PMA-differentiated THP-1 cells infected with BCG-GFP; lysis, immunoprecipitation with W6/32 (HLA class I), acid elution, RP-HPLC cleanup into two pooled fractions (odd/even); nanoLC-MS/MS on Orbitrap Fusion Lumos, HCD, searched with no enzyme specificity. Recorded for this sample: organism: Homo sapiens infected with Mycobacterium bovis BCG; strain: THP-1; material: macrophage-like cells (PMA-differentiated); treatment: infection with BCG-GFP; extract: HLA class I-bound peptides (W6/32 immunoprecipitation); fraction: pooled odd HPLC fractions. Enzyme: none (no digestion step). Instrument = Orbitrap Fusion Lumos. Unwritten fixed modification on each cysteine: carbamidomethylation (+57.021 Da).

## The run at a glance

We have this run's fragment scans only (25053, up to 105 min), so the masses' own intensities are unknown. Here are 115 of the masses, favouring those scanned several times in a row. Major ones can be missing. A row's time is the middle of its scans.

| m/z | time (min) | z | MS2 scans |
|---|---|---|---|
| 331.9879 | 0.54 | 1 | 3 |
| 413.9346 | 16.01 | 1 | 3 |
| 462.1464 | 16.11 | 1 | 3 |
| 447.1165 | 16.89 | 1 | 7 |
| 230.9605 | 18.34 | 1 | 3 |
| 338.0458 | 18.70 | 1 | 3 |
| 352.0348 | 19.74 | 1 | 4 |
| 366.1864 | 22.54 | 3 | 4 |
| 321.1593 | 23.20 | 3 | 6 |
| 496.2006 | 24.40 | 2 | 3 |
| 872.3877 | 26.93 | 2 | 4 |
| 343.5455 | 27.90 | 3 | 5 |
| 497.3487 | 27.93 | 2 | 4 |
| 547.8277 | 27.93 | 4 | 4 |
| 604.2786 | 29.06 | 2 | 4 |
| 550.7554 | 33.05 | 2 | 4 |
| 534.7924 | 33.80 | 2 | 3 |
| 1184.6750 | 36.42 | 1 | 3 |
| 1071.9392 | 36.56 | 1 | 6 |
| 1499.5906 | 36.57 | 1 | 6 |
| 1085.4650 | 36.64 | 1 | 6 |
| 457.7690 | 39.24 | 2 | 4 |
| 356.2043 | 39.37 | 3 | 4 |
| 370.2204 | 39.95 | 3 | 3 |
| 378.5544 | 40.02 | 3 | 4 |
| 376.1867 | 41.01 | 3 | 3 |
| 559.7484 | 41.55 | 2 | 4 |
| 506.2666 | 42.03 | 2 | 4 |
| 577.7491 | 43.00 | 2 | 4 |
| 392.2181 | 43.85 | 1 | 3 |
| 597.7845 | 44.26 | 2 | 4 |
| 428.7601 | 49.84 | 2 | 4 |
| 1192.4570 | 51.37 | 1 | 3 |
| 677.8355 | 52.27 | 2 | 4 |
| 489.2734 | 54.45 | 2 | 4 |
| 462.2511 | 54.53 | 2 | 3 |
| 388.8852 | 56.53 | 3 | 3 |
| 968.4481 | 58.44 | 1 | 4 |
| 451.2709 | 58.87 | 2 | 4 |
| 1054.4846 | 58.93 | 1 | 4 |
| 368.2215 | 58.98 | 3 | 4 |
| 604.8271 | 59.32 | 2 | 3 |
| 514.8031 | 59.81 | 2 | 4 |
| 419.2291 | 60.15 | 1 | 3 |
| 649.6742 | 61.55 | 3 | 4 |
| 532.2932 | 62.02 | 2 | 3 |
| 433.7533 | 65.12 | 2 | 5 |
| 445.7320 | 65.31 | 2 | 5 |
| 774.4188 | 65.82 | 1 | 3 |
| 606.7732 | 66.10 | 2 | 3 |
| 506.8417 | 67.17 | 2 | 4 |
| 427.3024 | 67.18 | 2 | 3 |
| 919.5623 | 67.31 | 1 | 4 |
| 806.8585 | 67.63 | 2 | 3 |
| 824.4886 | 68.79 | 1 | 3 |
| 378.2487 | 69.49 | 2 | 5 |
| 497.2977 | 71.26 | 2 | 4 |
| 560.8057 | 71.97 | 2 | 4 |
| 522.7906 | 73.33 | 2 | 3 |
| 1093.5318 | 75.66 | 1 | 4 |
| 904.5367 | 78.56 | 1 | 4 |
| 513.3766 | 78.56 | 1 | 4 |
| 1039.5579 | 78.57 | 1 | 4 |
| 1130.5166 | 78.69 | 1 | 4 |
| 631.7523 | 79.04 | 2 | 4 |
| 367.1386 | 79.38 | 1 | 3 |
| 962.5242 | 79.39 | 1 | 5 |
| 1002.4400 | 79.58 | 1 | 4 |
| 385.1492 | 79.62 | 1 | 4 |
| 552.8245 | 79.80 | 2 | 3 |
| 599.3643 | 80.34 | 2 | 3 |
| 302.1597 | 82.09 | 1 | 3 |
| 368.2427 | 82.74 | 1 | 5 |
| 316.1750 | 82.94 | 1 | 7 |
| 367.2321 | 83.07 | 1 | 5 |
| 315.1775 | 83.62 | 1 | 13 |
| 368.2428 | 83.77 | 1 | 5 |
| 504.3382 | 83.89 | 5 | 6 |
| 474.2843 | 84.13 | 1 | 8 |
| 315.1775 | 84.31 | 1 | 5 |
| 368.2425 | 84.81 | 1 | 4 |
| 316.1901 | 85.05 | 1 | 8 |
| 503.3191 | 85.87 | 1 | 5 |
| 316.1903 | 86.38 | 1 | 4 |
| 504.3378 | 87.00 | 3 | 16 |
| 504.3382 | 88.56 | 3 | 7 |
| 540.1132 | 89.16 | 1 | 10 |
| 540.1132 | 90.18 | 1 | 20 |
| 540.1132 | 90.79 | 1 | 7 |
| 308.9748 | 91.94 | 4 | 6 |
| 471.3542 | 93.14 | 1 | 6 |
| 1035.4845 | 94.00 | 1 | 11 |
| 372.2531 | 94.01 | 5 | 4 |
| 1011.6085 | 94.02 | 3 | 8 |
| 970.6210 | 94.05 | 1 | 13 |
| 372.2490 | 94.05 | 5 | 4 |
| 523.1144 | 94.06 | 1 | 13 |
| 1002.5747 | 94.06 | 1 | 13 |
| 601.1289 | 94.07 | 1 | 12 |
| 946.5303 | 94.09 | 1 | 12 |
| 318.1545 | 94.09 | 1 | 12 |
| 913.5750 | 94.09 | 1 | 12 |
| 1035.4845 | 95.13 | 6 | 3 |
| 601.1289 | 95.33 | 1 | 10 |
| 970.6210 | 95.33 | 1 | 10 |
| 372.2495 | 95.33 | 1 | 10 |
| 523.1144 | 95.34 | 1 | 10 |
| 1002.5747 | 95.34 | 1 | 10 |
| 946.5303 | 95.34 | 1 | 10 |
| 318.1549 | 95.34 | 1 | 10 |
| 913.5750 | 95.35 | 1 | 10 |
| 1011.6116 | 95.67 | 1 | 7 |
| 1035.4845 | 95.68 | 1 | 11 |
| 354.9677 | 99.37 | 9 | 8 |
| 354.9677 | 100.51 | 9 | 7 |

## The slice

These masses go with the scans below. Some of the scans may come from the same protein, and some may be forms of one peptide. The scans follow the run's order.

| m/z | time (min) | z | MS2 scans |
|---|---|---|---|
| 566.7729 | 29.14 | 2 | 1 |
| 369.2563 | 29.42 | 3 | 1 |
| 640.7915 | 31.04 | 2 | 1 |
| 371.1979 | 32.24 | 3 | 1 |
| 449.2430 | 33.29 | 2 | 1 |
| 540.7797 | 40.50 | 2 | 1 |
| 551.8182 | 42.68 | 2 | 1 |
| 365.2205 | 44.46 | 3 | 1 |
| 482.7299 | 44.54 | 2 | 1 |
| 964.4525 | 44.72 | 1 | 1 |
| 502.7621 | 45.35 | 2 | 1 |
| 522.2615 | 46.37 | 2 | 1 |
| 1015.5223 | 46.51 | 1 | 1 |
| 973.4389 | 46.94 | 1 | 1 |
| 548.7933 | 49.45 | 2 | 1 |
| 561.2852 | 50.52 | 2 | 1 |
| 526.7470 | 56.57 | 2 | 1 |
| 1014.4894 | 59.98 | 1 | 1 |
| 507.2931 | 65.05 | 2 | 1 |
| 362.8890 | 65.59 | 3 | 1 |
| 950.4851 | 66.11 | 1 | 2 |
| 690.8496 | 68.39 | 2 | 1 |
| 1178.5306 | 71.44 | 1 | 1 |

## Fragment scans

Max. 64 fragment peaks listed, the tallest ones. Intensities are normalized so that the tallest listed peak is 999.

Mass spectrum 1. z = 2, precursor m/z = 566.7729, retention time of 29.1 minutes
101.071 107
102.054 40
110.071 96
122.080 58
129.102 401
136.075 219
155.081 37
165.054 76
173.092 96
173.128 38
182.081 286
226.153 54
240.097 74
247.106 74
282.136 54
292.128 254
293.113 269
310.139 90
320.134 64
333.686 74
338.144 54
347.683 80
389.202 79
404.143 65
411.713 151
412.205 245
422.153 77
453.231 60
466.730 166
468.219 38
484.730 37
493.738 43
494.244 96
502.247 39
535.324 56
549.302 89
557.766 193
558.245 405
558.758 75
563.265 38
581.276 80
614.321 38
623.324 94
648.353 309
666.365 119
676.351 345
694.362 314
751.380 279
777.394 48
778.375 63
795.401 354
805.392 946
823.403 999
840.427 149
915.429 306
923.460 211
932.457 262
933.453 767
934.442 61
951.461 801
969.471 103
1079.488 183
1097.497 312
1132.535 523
Assigned peaks: y1 182.081, y2 310.139, y6 795.401, y7 932.457, y7++ 466.730, y8++ 502.247, b3 338.144, b4 494.244, b5 581.276, b6 694.362, b6++ 347.683, b7 823.403, b7++ 412.205, b8 951.461, y2-H2O 292.128, y2-NH3 293.113, y3-NH3 422.153, y6-H2O 777.394, y6-NH3 778.375, y7-NH3 915.429, y8-NH3++ 493.738, b3-H2O 320.134, b5-H2O 563.265, b5-H2O++ 282.136, b6-H2O 676.351, b7-H2O 805.392, b8-H2O 933.453, b8-NH3 934.442, a1 102.054, a2 173.092, a6 666.365, a8 923.460, precursor-H2O++ 557.766, precursor 1132.535, imm. Q 101.071, imm. H 110.071, imm. Y 136.075
Possible identities: {"EAHRSLEQY": 0.99}

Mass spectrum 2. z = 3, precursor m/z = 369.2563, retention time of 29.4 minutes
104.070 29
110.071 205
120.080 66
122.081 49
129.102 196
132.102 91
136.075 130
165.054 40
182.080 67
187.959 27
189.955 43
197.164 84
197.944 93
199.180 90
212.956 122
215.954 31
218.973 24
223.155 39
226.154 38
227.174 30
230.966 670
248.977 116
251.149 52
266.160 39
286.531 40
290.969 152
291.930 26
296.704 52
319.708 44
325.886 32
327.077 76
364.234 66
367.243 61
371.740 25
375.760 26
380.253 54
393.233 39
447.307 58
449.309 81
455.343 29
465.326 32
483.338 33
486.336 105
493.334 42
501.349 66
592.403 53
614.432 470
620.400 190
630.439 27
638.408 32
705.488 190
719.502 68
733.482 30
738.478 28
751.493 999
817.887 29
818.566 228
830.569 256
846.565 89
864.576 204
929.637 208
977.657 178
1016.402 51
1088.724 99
Assigned peaks: y1 132.102, y4 486.336, y5 614.432, y6 751.493, y7 864.576, y8 977.657, b6-NH3++ 380.253, internal LLH 364.234, internal KRVV 483.338, imm. H 110.071
Possible identities: {"KLLHKRVVL": 0.99}

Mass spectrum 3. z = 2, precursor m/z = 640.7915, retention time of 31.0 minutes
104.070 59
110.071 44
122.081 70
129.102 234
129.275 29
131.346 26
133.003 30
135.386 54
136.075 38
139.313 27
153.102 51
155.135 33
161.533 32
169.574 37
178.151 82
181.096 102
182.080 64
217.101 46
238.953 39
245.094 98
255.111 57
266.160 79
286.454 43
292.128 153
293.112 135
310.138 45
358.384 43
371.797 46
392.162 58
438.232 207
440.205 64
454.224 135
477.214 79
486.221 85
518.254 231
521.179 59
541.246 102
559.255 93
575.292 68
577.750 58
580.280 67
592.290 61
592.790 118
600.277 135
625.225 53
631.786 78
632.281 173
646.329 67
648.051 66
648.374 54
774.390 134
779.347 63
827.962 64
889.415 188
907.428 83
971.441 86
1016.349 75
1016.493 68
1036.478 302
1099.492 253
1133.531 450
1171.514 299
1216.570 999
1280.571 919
Assigned peaks: y1 182.080, y2 310.138, y3 438.232, y4 575.292, y5 646.329, y6 774.390, y7 889.415, y8 1036.478, y9 1133.531, b2 245.094, b3 392.162, b8 971.441, b8++ 486.221, b9 1099.492, y2-H2O 292.128, y2-NH3 293.112, b2-CH4SO 181.096, b7-CH4SO 779.347, b8-H2O++ 477.214, b9-H2O++ 541.246, a2 217.101, precursor-H2O++ 631.786, precursor 1280.571, imm. H 110.071, imm. Y 136.075
Possible identities: {"M[Oxidation]PFDQAHKQY": 0.99}

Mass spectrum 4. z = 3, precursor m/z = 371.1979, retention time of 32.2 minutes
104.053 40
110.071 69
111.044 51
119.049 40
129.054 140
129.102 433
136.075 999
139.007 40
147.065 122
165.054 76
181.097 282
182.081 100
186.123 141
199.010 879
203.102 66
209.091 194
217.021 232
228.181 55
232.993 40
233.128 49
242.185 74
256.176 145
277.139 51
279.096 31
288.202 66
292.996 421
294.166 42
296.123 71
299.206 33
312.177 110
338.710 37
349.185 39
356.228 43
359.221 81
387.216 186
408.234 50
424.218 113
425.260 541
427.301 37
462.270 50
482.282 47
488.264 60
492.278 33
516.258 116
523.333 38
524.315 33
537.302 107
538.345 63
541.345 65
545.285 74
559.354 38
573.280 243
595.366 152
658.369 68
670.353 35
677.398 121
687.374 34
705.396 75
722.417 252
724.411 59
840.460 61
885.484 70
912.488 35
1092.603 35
Assigned peaks: y1 182.081, y2 296.123, y3 424.218, y4 537.302, y6 722.417, y7 885.484, y2-NH3 279.096, y6-NH3 705.396, b2-H2O 209.091, b6-H2O 670.353, b8-H2O 912.488, internal GKI 299.206, internal YGK 349.185, internal IKN 356.228, internal GKIK 427.301, internal YGKI 462.270, imm. Y 136.075
Possible identities: {"EPYGKIKNY": 0.99}

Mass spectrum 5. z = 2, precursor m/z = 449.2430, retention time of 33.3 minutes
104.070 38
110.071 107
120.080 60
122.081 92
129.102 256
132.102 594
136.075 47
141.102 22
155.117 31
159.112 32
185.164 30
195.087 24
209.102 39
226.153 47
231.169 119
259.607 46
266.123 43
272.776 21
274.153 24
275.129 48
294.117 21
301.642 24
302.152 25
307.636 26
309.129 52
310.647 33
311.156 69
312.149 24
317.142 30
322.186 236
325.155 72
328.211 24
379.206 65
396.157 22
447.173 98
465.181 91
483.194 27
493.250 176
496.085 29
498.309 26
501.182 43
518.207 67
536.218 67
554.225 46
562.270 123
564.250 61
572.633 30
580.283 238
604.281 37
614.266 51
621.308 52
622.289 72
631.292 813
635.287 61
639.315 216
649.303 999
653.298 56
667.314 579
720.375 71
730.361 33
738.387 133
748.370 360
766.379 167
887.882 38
Assigned peaks: y1 132.102, y2 231.169, b3 322.186, b4 379.206, b5 493.250, b6 580.283, b7 667.314, b8 766.379, b6-H2O 562.270, b7-H2O 649.303, b7-H2O++ 325.155, b8-H2O 748.370, a7 639.315, a8 738.387, internal HG 195.087, internal AH 209.102, internal AHG 266.123, internal HGN 309.129, imm. H 110.071
Possible identities: {"IAHGNSSVL": 0.99}

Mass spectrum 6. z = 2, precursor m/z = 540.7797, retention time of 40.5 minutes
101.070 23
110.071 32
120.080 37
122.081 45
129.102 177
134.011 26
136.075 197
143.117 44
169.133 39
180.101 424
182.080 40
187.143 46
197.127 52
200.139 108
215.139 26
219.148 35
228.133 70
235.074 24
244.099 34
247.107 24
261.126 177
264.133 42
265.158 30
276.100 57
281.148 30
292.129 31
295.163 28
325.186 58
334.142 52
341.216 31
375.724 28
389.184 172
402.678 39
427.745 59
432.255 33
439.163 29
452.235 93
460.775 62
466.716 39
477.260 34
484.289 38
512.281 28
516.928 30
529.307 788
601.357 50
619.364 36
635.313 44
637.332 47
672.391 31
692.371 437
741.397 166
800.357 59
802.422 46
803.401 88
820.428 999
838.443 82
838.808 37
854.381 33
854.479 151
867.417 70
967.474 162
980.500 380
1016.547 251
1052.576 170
Assigned peaks: y4 432.255, y5 529.307, y5++ 265.158, y6 692.371, y7 820.428, b2 261.126, b3 389.184, y5-NH3 512.281, y7-H2O 802.422, y7-NH3 803.401, b2-CH4SO 197.127, b3-CH4SO 325.186, b8-NH3++ 466.716, internal QY-CO 264.133, internal M[Oxidation]Q 276.100, internal QY 292.129, internal M[Oxidation]QY 439.163, imm. Q 101.070, imm. Y 136.075
Possible identities: {"LM[Oxidation]QYPGRSL": 0.99}

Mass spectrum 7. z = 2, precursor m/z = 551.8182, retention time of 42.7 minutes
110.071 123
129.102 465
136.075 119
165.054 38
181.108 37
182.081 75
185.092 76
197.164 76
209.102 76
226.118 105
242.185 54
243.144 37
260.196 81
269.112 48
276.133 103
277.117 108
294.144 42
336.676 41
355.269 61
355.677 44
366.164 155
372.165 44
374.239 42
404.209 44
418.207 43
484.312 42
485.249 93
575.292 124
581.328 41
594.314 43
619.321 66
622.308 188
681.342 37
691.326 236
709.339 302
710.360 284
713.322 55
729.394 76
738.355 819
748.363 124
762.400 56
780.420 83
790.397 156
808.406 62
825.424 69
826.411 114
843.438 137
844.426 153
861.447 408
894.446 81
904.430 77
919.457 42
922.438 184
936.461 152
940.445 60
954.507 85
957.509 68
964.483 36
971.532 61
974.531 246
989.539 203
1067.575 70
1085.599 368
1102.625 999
Assigned peaks: y2 260.196, y3 374.239, y5 619.321, y6 748.363, y7 861.447, y8 974.531, b2 242.185, b3 355.269, b4 484.312, b6 729.394, b7 843.438, b8 971.532, y7-NH3 844.426, y8-NH3 957.509, b5-NH3 581.328, b7-H2O 825.424, b7-NH3 826.411, b8-NH3 954.507, precursor 1102.625
Possible identities: {"KLLENMNKL": 0.99}

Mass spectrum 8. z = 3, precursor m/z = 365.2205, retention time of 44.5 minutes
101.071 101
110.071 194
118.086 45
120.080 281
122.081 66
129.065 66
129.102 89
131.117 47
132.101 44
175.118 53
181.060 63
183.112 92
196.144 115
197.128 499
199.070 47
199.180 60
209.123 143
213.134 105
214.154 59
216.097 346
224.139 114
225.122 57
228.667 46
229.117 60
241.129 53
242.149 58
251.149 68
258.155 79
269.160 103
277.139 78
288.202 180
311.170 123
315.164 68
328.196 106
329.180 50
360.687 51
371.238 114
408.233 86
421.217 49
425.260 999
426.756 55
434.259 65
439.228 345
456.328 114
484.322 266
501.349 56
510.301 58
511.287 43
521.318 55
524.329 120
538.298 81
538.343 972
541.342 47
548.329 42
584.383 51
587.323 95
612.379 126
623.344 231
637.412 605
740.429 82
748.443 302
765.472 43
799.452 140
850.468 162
Assigned peaks: y1 132.101, y2 288.202, y3 425.260, y3++ 213.134, y4 538.343, y5 637.412, y6 765.472, y7++ 426.756, b2 242.149, b3 329.180, y3-NH3 408.233, y4-NH3 521.318, y6-NH3 748.443, b2-H2O 224.139, b2-NH3 225.122, b3-H2O 311.170, b4-H2O 439.228, b5-H2O 538.298, a1 101.071, a2 214.154, internal SQ 216.097, internal LH 251.149, internal SQV 315.164, imm. H 110.071
Possible identities: {"QLSQVLHRL": 0.99}

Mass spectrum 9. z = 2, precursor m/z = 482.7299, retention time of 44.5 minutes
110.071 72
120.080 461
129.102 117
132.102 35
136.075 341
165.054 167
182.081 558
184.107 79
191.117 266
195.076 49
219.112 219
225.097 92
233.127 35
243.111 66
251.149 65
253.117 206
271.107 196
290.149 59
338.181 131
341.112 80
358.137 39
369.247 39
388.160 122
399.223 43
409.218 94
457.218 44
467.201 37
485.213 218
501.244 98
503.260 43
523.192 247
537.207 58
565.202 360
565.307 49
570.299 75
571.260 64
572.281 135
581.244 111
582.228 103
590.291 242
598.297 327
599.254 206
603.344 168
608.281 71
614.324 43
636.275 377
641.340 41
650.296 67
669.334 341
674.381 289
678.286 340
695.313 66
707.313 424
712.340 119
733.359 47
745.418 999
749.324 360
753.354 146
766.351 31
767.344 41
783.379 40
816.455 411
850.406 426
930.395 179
Assigned peaks: y1 182.081, y2 253.117, y4 503.260, y5 590.291, y6 753.354, y7 850.406, b5 599.254, b6 712.340, b7 783.379, y5-H2O 572.281, b2-NH3 195.076, b3-NH3 358.137, b5-H2O 581.244, b5-NH3 582.228, b6-NH3 695.313, b7-NH3 766.351, a2 184.107, a5 571.260, internal SHL 338.181, internal YSH 388.160, internal SHLA 409.218, internal PYSH 485.213, internal YSHL 501.244, internal PYSHL 598.297, internal PYSHLA 669.334, imm. H 110.071, imm. Y 136.075
Possible identities: {"NPYSHLAY": 0.99}

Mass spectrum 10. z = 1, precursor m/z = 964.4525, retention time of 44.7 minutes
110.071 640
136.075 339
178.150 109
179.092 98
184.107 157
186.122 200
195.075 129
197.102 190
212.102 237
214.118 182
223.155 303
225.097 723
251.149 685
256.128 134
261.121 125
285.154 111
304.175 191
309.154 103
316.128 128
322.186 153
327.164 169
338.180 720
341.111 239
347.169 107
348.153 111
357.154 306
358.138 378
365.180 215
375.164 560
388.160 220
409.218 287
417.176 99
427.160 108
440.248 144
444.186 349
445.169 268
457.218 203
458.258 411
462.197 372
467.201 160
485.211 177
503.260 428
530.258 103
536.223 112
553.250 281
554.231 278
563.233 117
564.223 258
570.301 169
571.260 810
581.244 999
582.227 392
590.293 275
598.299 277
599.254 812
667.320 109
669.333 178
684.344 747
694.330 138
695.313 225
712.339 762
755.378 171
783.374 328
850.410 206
Same neutral mass as scan 9, in a different charge state and at about the same time. Recurring here: that scan's b5, b6, b7, y4, y5 and y7.
Assigned peaks: y4 503.260, y5 590.293, y7 850.410, b2 212.102, b3 375.164, b4 462.197, b5 599.254, b6 712.339, b7 783.374, b4-H2O 444.186, b4-NH3 445.169, b5-H2O 581.244, b5-NH3 582.227, b6-H2O 694.330, b6-NH3 695.313, a2 184.107, a3 347.169, a5 571.260, a6 684.344, a7 755.378, internal SH-CO 197.102, internal HL-CO 223.155, internal SH 225.097, internal HL 251.149, internal PY 261.121, internal HLA 322.186, internal SHL 338.180, internal PYS 348.153, internal YSH 388.160, internal SHLA 409.218, internal PYSH 485.211, internal PYSHL 598.299, internal PYSHLA 669.333, imm. H 110.071, imm. Y 136.075
Possible identities: {"NPYSHLAY": 0.99}

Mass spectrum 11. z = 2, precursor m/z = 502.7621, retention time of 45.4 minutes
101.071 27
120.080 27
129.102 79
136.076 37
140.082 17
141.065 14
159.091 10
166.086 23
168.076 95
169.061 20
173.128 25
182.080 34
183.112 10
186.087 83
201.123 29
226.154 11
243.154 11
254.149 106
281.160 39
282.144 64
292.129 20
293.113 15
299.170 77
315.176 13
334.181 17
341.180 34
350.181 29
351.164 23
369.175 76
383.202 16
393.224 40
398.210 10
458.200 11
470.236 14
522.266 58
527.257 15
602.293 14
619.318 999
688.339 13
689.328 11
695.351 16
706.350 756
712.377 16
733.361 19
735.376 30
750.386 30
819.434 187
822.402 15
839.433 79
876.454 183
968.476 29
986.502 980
Assigned peaks: y1 166.086, y3 393.224, y4 522.266, y5 619.318, y6 706.350, y7 819.434, y8 876.454, b2 186.087, b3 299.170, b8 839.433, y5-NH3 602.293, y6-H2O 688.339, y6-NH3 689.328, b2-H2O 168.076, b2-NH3 169.061, b3-H2O 281.160, b3-NH3 282.144, b4-NH3 369.175, b7-H2O 750.386, b8-NH3 822.402, a1 101.071, internal IS-CO 173.128, internal IS-H2O 183.112, internal IS 201.123, internal PER 383.202, internal SPER 470.236, imm. F 120.080
Possible identities: {"QGISPERAF": 0.99}

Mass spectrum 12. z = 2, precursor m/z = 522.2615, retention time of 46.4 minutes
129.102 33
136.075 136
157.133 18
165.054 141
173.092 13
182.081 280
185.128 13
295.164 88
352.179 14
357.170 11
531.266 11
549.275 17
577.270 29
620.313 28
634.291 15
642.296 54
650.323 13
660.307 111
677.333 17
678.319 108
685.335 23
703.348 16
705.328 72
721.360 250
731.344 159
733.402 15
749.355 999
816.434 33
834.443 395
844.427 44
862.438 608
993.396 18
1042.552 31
Assigned peaks: y1 182.081, y2 295.164, b5 577.270, b6 678.319, b7 749.355, b8 862.438, b6-H2O 660.307, b7-H2O 731.344, b8-H2O 844.427, a5 549.275, a6 650.323, a7 721.360, a8 834.443, internal AL-CO 157.133, internal AT 173.092, internal AL 185.128, imm. Y 136.075
Possible identities: {"EGRYATALY": 0.99}

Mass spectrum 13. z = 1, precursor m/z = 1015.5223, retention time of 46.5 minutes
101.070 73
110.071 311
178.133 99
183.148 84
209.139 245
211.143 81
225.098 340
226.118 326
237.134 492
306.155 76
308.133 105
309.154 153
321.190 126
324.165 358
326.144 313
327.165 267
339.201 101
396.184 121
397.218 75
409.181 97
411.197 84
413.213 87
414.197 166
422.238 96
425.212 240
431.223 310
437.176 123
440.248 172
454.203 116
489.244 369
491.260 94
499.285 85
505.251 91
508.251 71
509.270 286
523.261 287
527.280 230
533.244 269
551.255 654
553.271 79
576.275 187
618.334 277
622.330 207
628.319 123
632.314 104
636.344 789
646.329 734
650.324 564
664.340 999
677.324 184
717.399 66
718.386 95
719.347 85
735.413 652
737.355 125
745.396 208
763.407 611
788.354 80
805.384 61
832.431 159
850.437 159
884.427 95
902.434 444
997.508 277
Assigned peaks: y4 489.244, y5 576.275, y6 677.324, y7 805.384, y8 902.434, b2 211.143, b3 339.201, b4 440.248, b5 527.280, b6 664.340, b7 763.407, b8 850.437, y7-NH3 788.354, y8-H2O 884.427, b4-H2O 422.238, b5-H2O 509.270, b6-H2O 646.329, b7-H2O 745.396, b8-H2O 832.431, a2 183.148, a5 499.285, a6 636.344, a7 735.413, precursor-H2O 997.508, internal SHV-H2O 306.155, internal TSH-H2O 308.133, internal PQT-H2O 309.154, internal SHV 324.165, internal TSH 326.144, internal PQT 327.165, internal SHVS 411.197, internal PQTS 414.197, internal TSHV 425.212, internal QTSH 454.203, internal PQTSH 551.255, internal PQTSHV 650.324, imm. Q 101.070, imm. H 110.071
Possible identities: {"LPQTSHVSF": 0.99}

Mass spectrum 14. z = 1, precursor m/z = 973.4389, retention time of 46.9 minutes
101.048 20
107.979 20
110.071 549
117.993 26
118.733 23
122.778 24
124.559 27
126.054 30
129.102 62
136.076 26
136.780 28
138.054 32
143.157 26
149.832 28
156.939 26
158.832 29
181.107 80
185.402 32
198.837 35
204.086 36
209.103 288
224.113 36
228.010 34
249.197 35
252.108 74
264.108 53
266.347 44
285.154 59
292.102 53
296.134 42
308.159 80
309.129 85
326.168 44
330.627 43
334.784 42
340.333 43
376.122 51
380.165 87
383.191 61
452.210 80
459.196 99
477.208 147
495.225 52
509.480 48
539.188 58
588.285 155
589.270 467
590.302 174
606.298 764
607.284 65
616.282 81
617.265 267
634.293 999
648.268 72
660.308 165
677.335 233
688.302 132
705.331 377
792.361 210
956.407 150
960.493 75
Assigned peaks: y4 477.208, y6 648.268, b3 326.168, b4 383.191, b6 634.293, b7 705.331, b8 792.361, y4-H2O 459.196, b6-H2O 616.282, b6-NH3 617.265, b7-NH3 688.302, a6 606.298, a7 677.335, precursor-NH3 956.407, internal HA-CO 181.107, internal HA 209.103, internal NH-CO 224.113, internal NH 252.108, internal IGN 285.154, internal HAS 296.134, internal GNH 309.129, internal GNHA 380.165, imm. H 110.071, imm. Y 136.076
Possible identities: {"[Gln->pyro-Glu]-QTIGNHASY": 0.99}

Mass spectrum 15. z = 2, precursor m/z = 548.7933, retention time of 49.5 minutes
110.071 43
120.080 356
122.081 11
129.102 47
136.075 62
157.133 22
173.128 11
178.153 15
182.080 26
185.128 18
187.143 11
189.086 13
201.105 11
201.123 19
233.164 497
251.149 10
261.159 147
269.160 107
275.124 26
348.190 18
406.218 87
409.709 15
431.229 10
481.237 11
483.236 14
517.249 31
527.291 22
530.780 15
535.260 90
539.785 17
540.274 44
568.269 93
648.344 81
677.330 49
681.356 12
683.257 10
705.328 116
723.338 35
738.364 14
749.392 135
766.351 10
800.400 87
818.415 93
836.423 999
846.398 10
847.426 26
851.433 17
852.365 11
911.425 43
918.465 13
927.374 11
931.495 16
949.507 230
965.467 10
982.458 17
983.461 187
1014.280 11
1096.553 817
Assigned peaks: y2 269.160, y3 406.218, y4 535.260, y5 648.344, y6 749.392, y7 836.423, y8 949.507, b2 261.159, b3 348.190, y2-H2O 251.149, y4-H2O 517.249, y7-H2O 818.415, y7-H2O++ 409.709, y8-H2O 931.495, b4-H2O 431.229, a2 233.164, precursor-H2O++ 539.785, precursor-NH3++ 540.274, internal LS-CO 173.128, internal ST 189.086, internal LS 201.123, internal HH 275.124, internal TLEH 481.237, imm. H 110.071, imm. F 120.080
Possible identities: {"FLSTLEHHL": 0.99}

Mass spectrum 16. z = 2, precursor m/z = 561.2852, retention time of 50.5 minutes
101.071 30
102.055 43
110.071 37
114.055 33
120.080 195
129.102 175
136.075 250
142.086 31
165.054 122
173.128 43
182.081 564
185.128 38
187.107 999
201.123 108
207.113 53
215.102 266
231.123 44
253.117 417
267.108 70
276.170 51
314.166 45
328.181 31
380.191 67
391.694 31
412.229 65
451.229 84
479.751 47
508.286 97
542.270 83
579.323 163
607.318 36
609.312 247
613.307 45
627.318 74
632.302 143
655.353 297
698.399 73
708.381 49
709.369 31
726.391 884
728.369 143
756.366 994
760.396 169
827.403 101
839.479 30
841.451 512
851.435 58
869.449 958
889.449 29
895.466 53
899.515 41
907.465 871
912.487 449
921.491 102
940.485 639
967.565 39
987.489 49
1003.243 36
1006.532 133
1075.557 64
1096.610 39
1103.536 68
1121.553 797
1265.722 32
Assigned peaks: y1 182.081, y2 253.117, y5 632.302, y6 760.396, y7 907.465, y8 1006.532, b2 215.102, b5 627.318, b5++ 314.166, b6 756.366, b7 869.449, b8 940.485, y7-H2O 889.449, b5-H2O 609.312, b7-H2O 851.435, a2 187.107, a6 728.369, a7 841.451, a8 912.487, precursor 1121.553, internal LA 185.128, internal HE 267.108, internal FK 276.170, internal HEL 380.191, internal HELA 451.229, internal KHEL 508.286, internal FKHE 542.270, imm. E 102.055, imm. H 110.071, imm. F 120.080, imm. Y 136.075
Possible identities: {"DVFKHELAY": 0.99}

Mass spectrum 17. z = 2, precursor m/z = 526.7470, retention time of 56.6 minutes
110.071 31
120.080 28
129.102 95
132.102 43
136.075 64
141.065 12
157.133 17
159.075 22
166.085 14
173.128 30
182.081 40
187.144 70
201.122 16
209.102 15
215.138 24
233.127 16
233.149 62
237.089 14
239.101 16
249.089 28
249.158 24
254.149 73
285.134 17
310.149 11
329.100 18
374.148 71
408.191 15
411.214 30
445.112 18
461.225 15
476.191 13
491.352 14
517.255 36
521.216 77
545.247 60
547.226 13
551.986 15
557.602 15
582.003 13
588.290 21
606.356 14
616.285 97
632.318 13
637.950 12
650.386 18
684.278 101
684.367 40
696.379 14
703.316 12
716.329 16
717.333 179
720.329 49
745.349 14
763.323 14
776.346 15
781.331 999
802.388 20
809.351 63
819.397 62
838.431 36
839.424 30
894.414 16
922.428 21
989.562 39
Assigned peaks: y2 237.089, y3 374.148, y4 521.216, y5 684.278, y6 781.331, y7 894.414, b2 159.075, y3-CH4SO 310.149, y6-CH4SO 717.333, b2-H2O 141.065, b3-H2O 254.149, internal SI-CO 173.128, internal SI 201.122, internal HA 209.102, internal FH 285.134, internal PYF 408.191, internal PYFH 545.247, internal PYFHA 616.285, imm. H 110.071, imm. F 120.080, imm. Y 136.075
Possible identities: {"ASIPYFHAM[Oxidation]": 0.99}

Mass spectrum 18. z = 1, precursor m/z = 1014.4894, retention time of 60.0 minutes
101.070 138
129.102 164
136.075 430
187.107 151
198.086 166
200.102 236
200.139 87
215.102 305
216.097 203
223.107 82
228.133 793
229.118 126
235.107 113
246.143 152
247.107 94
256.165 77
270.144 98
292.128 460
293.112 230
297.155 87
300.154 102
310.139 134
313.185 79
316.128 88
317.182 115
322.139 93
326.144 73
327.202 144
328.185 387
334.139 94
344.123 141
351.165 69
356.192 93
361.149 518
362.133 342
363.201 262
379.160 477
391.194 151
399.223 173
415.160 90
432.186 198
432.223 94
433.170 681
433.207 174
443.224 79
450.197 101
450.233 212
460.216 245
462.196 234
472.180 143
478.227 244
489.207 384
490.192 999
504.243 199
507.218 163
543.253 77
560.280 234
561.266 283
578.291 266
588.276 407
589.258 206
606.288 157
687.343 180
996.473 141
Assigned peaks: y2 310.139, b2 216.097, b3 379.160, b4 450.197, b5 507.218, b6 606.288, y2-H2O 292.128, y3-H2O 391.194, b4-H2O 432.186, b4-NH3 433.170, b5-H2O 489.207, b5-NH3 490.192, b6-H2O 588.276, b6-NH3 589.258, b7-H2O 687.343, a1 101.070, a3 351.165, a6 578.291, precursor-H2O 996.473, internal AGV 228.133, internal GVV 256.165, internal SYA 322.139, internal VVQ 327.202, imm. Y 136.075
Possible identities: {"QSYAGVVQY": 0.99}

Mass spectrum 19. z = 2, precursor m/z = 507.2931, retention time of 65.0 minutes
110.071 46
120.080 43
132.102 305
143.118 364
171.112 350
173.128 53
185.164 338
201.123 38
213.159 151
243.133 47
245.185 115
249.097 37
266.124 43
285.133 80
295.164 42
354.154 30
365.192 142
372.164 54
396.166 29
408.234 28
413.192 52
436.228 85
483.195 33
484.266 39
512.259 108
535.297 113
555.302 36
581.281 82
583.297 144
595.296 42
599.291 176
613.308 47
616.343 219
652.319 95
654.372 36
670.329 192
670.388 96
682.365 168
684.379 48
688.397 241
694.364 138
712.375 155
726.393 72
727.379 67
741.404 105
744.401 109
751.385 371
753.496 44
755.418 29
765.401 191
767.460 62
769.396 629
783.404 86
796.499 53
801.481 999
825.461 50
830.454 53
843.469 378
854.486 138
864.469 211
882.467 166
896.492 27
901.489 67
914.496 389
Assigned peaks: y1 132.102, y2 245.185, y5 616.343, y6 744.401, y7 843.469, b2 171.112, b5 535.297, b6 682.365, b7 769.396, y6-H2O 726.393, y6-NH3 727.379, y7-H2O 825.461, y8-H2O 896.492, b7-H2O 751.385, b8-H2O 864.469, a2 143.118, a6 654.372, a7 741.404, internal SL-CO 173.128, internal SL 201.123, internal QH 266.124, internal HF 285.133, internal HFS-H2O 354.154, internal VQH 365.192, internal HFS 372.164, internal QHF 413.192, internal AVQH 436.228, internal VQHF 512.259, imm. H 110.071, imm. F 120.080
Possible identities: {"VAVQHFSLL": 0.99}

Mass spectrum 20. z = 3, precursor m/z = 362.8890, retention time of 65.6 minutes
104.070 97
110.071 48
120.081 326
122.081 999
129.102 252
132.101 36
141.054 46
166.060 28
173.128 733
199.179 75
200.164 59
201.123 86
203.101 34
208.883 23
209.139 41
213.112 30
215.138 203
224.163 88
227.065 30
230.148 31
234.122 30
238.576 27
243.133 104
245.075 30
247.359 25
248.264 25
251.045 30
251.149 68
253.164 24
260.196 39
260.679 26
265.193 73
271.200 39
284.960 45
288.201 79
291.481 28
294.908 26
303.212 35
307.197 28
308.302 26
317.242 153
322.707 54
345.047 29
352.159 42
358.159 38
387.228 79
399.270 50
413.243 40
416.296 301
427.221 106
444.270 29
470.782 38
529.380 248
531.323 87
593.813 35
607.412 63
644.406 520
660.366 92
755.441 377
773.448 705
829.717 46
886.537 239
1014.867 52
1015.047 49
Assigned peaks: y1 132.101, y2 288.201, y3 416.296, y4 529.380, y4++ 265.193, y5 644.406, y5++ 322.707, y6 773.448, y6++ 387.228, y7 886.537, b2 201.123, y3-NH3 399.270, y6-H2O 755.441, a2 173.128, internal LE-CO 215.138, internal ED-H2O 227.065, internal LE 243.133, internal ED 245.075, internal LED 358.159
Possible identities: {"SLLEDIKRL": 0.99}

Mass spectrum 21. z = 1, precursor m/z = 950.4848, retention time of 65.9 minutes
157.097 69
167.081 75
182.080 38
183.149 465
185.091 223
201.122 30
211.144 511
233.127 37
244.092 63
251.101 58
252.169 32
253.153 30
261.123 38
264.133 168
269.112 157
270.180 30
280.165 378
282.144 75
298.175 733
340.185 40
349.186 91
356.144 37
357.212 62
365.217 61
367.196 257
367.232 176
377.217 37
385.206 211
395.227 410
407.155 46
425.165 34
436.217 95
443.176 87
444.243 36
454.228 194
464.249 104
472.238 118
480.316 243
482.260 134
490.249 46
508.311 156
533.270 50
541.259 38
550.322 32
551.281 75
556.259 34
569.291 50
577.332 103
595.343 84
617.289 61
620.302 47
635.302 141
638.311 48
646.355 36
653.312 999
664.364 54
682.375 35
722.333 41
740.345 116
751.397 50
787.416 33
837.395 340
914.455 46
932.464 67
Assigned peaks: y1 182.080, y2 269.112, y3 356.144, y4 443.176, y5 556.259, y6 653.312, y7 740.345, y8 837.395, b2 211.144, b3 298.175, b4 395.227, b5 508.311, b6 595.343, b7 682.375, y2-H2O 251.101, y4-H2O 425.165, y6-H2O 635.302, y7-H2O 722.333, b4-H2O 377.217, b6-H2O 577.332, b7-H2O 664.364, b8-H2O 751.397, a2 183.149, a3 270.180, a4 367.232, a5 480.316, precursor-H2O 932.464, internal PS-CO 157.097, internal PS-H2O 167.081, internal PS 185.091, internal LS 201.122, internal PSP-H2O 264.133, internal PSP 282.144, internal SPLS 385.206, internal PLSSS 472.238, internal PSPLS 482.260, internal PSPLSS 569.291
Possible identities: {"IPSPLSSSY": 0.99}

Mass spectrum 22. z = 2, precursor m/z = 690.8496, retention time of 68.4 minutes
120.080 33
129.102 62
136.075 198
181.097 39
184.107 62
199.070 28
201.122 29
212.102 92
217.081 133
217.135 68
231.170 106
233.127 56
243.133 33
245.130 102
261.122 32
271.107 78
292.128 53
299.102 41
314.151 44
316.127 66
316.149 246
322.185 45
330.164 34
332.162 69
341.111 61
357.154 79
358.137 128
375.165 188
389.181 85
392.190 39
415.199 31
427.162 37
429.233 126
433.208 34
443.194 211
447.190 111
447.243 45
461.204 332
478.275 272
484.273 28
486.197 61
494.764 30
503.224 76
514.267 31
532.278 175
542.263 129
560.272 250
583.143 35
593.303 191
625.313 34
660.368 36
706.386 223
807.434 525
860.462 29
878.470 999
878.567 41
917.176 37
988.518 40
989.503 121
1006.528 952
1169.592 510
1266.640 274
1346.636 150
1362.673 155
Assigned peaks: y2 322.185, y4 478.275, y5 593.303, y6 706.386, y7 807.434, y8 878.470, y9 1006.528, y10 1169.592, y11 1266.640, b2 212.102, b3 375.165, b4 503.224, y8-H2O 860.462, y9-H2O 988.518, y9-NH3 989.503, y9-H2O++ 494.764, y11-NH3++ 625.313, b3-H2O 357.154, b3-NH3 358.137, b4-NH3 486.197, a2 184.107, internal PY-CO 233.127, internal PY 261.122, internal YQ 292.128, internal TID 330.164, internal PYQ 389.181, imm. F 120.080, imm. Y 136.075
Possible identities: {"NPYQATIDGVRF": 0.99}

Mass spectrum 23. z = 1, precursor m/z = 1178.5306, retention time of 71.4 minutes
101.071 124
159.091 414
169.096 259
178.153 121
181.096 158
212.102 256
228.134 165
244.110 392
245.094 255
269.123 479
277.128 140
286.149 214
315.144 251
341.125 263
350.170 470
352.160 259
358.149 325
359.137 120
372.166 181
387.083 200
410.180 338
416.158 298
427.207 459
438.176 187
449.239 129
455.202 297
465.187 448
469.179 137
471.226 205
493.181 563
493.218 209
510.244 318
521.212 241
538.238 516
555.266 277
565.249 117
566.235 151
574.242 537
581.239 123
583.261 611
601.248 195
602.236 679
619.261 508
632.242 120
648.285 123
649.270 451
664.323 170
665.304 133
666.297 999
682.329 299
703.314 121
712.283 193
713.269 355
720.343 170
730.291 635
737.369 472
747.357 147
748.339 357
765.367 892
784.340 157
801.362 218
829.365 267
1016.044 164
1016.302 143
Assigned peaks: y3 350.170, y4 449.239, b2 245.094, b3 359.137, b4 416.158, b5 602.236, b6 730.291, b7 829.365, b2-CH4SO 181.096, b4-CH4SO 352.160, b5-CH4SO 538.238, b6-CH4SO 666.297, b6-H2O 712.283, b6-NH3 713.269, b7-CH4SO 765.367, a5 574.242, a7 801.362, imm. Q 101.071, imm. W 159.091
Possible identities: {"M[Oxidation]PNGWQVPAY": 0.98}

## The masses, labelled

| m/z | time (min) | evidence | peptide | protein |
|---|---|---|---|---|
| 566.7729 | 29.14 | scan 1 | EAHRSLEQY | EPS15L1 |
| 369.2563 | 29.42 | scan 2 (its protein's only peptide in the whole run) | KLLHKRVVL | ASMTL (rests on one peptide) |
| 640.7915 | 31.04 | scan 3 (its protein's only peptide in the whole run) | M[Oxidation]PFDQAHKQY | THOC5 (rests on one peptide) |
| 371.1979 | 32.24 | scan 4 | EPYGKIKNY | MATR3 |
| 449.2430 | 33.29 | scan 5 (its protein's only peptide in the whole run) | IAHGNSSVL | MTHFD1L (rests on one peptide) |
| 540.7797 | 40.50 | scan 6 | LM[Oxidation]QYPGRSL | DDX24 |
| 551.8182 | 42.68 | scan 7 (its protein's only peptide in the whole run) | KLLENMNKL | BLOC1S2 (rests on one peptide) |
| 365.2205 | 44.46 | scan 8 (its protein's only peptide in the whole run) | QLSQVLHRL | ANAPC2 (rests on one peptide) |
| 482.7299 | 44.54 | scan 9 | NPYSHLAY | SMARCE1 |
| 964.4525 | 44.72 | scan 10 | NPYSHLAY | SMARCE1 |
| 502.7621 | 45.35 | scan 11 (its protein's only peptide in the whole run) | QGISPERAF | DAD1 (rests on one peptide) |
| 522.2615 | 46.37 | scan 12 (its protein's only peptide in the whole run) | EGRYATALY | ATP5PO (rests on one peptide) |
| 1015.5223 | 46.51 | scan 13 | LPQTSHVSF | DONSON |
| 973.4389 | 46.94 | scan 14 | [Gln->pyro-Glu]-QTIGNHASY | PSMD13 |
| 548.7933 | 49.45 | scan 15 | FLSTLEHHL | NCLN |
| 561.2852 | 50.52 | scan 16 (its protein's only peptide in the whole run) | DVFKHELAY | SLF1 (rests on one peptide) |
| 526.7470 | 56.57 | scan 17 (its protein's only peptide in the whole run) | ASIPYFHAM[Oxidation] | KLHL18 (rests on one peptide) |
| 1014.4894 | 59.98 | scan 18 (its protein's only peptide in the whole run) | QSYAGVVQY | COL6A1 (rests on one peptide) |
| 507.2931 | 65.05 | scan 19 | VAVQHFSLL | NCLN |
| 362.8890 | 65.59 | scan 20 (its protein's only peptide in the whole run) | SLLEDIKRL | CEP162 (rests on one peptide) |
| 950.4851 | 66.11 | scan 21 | IPSPLSSSY | TTLL4 |
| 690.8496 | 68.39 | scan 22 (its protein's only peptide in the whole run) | NPYQATIDGVRF | POLD2 (rests on one peptide) |
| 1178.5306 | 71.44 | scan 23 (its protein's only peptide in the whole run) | M[Oxidation]PNGWQVPAY | TIA1 (rests on one peptide) |

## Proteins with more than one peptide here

- Scans 15 and 19: 2 peptides of BOS complex subunit NCLN (NCLN, Q969V3, Homo sapiens). These scans cover residues 475-483 and 541-549 of its 563 residues.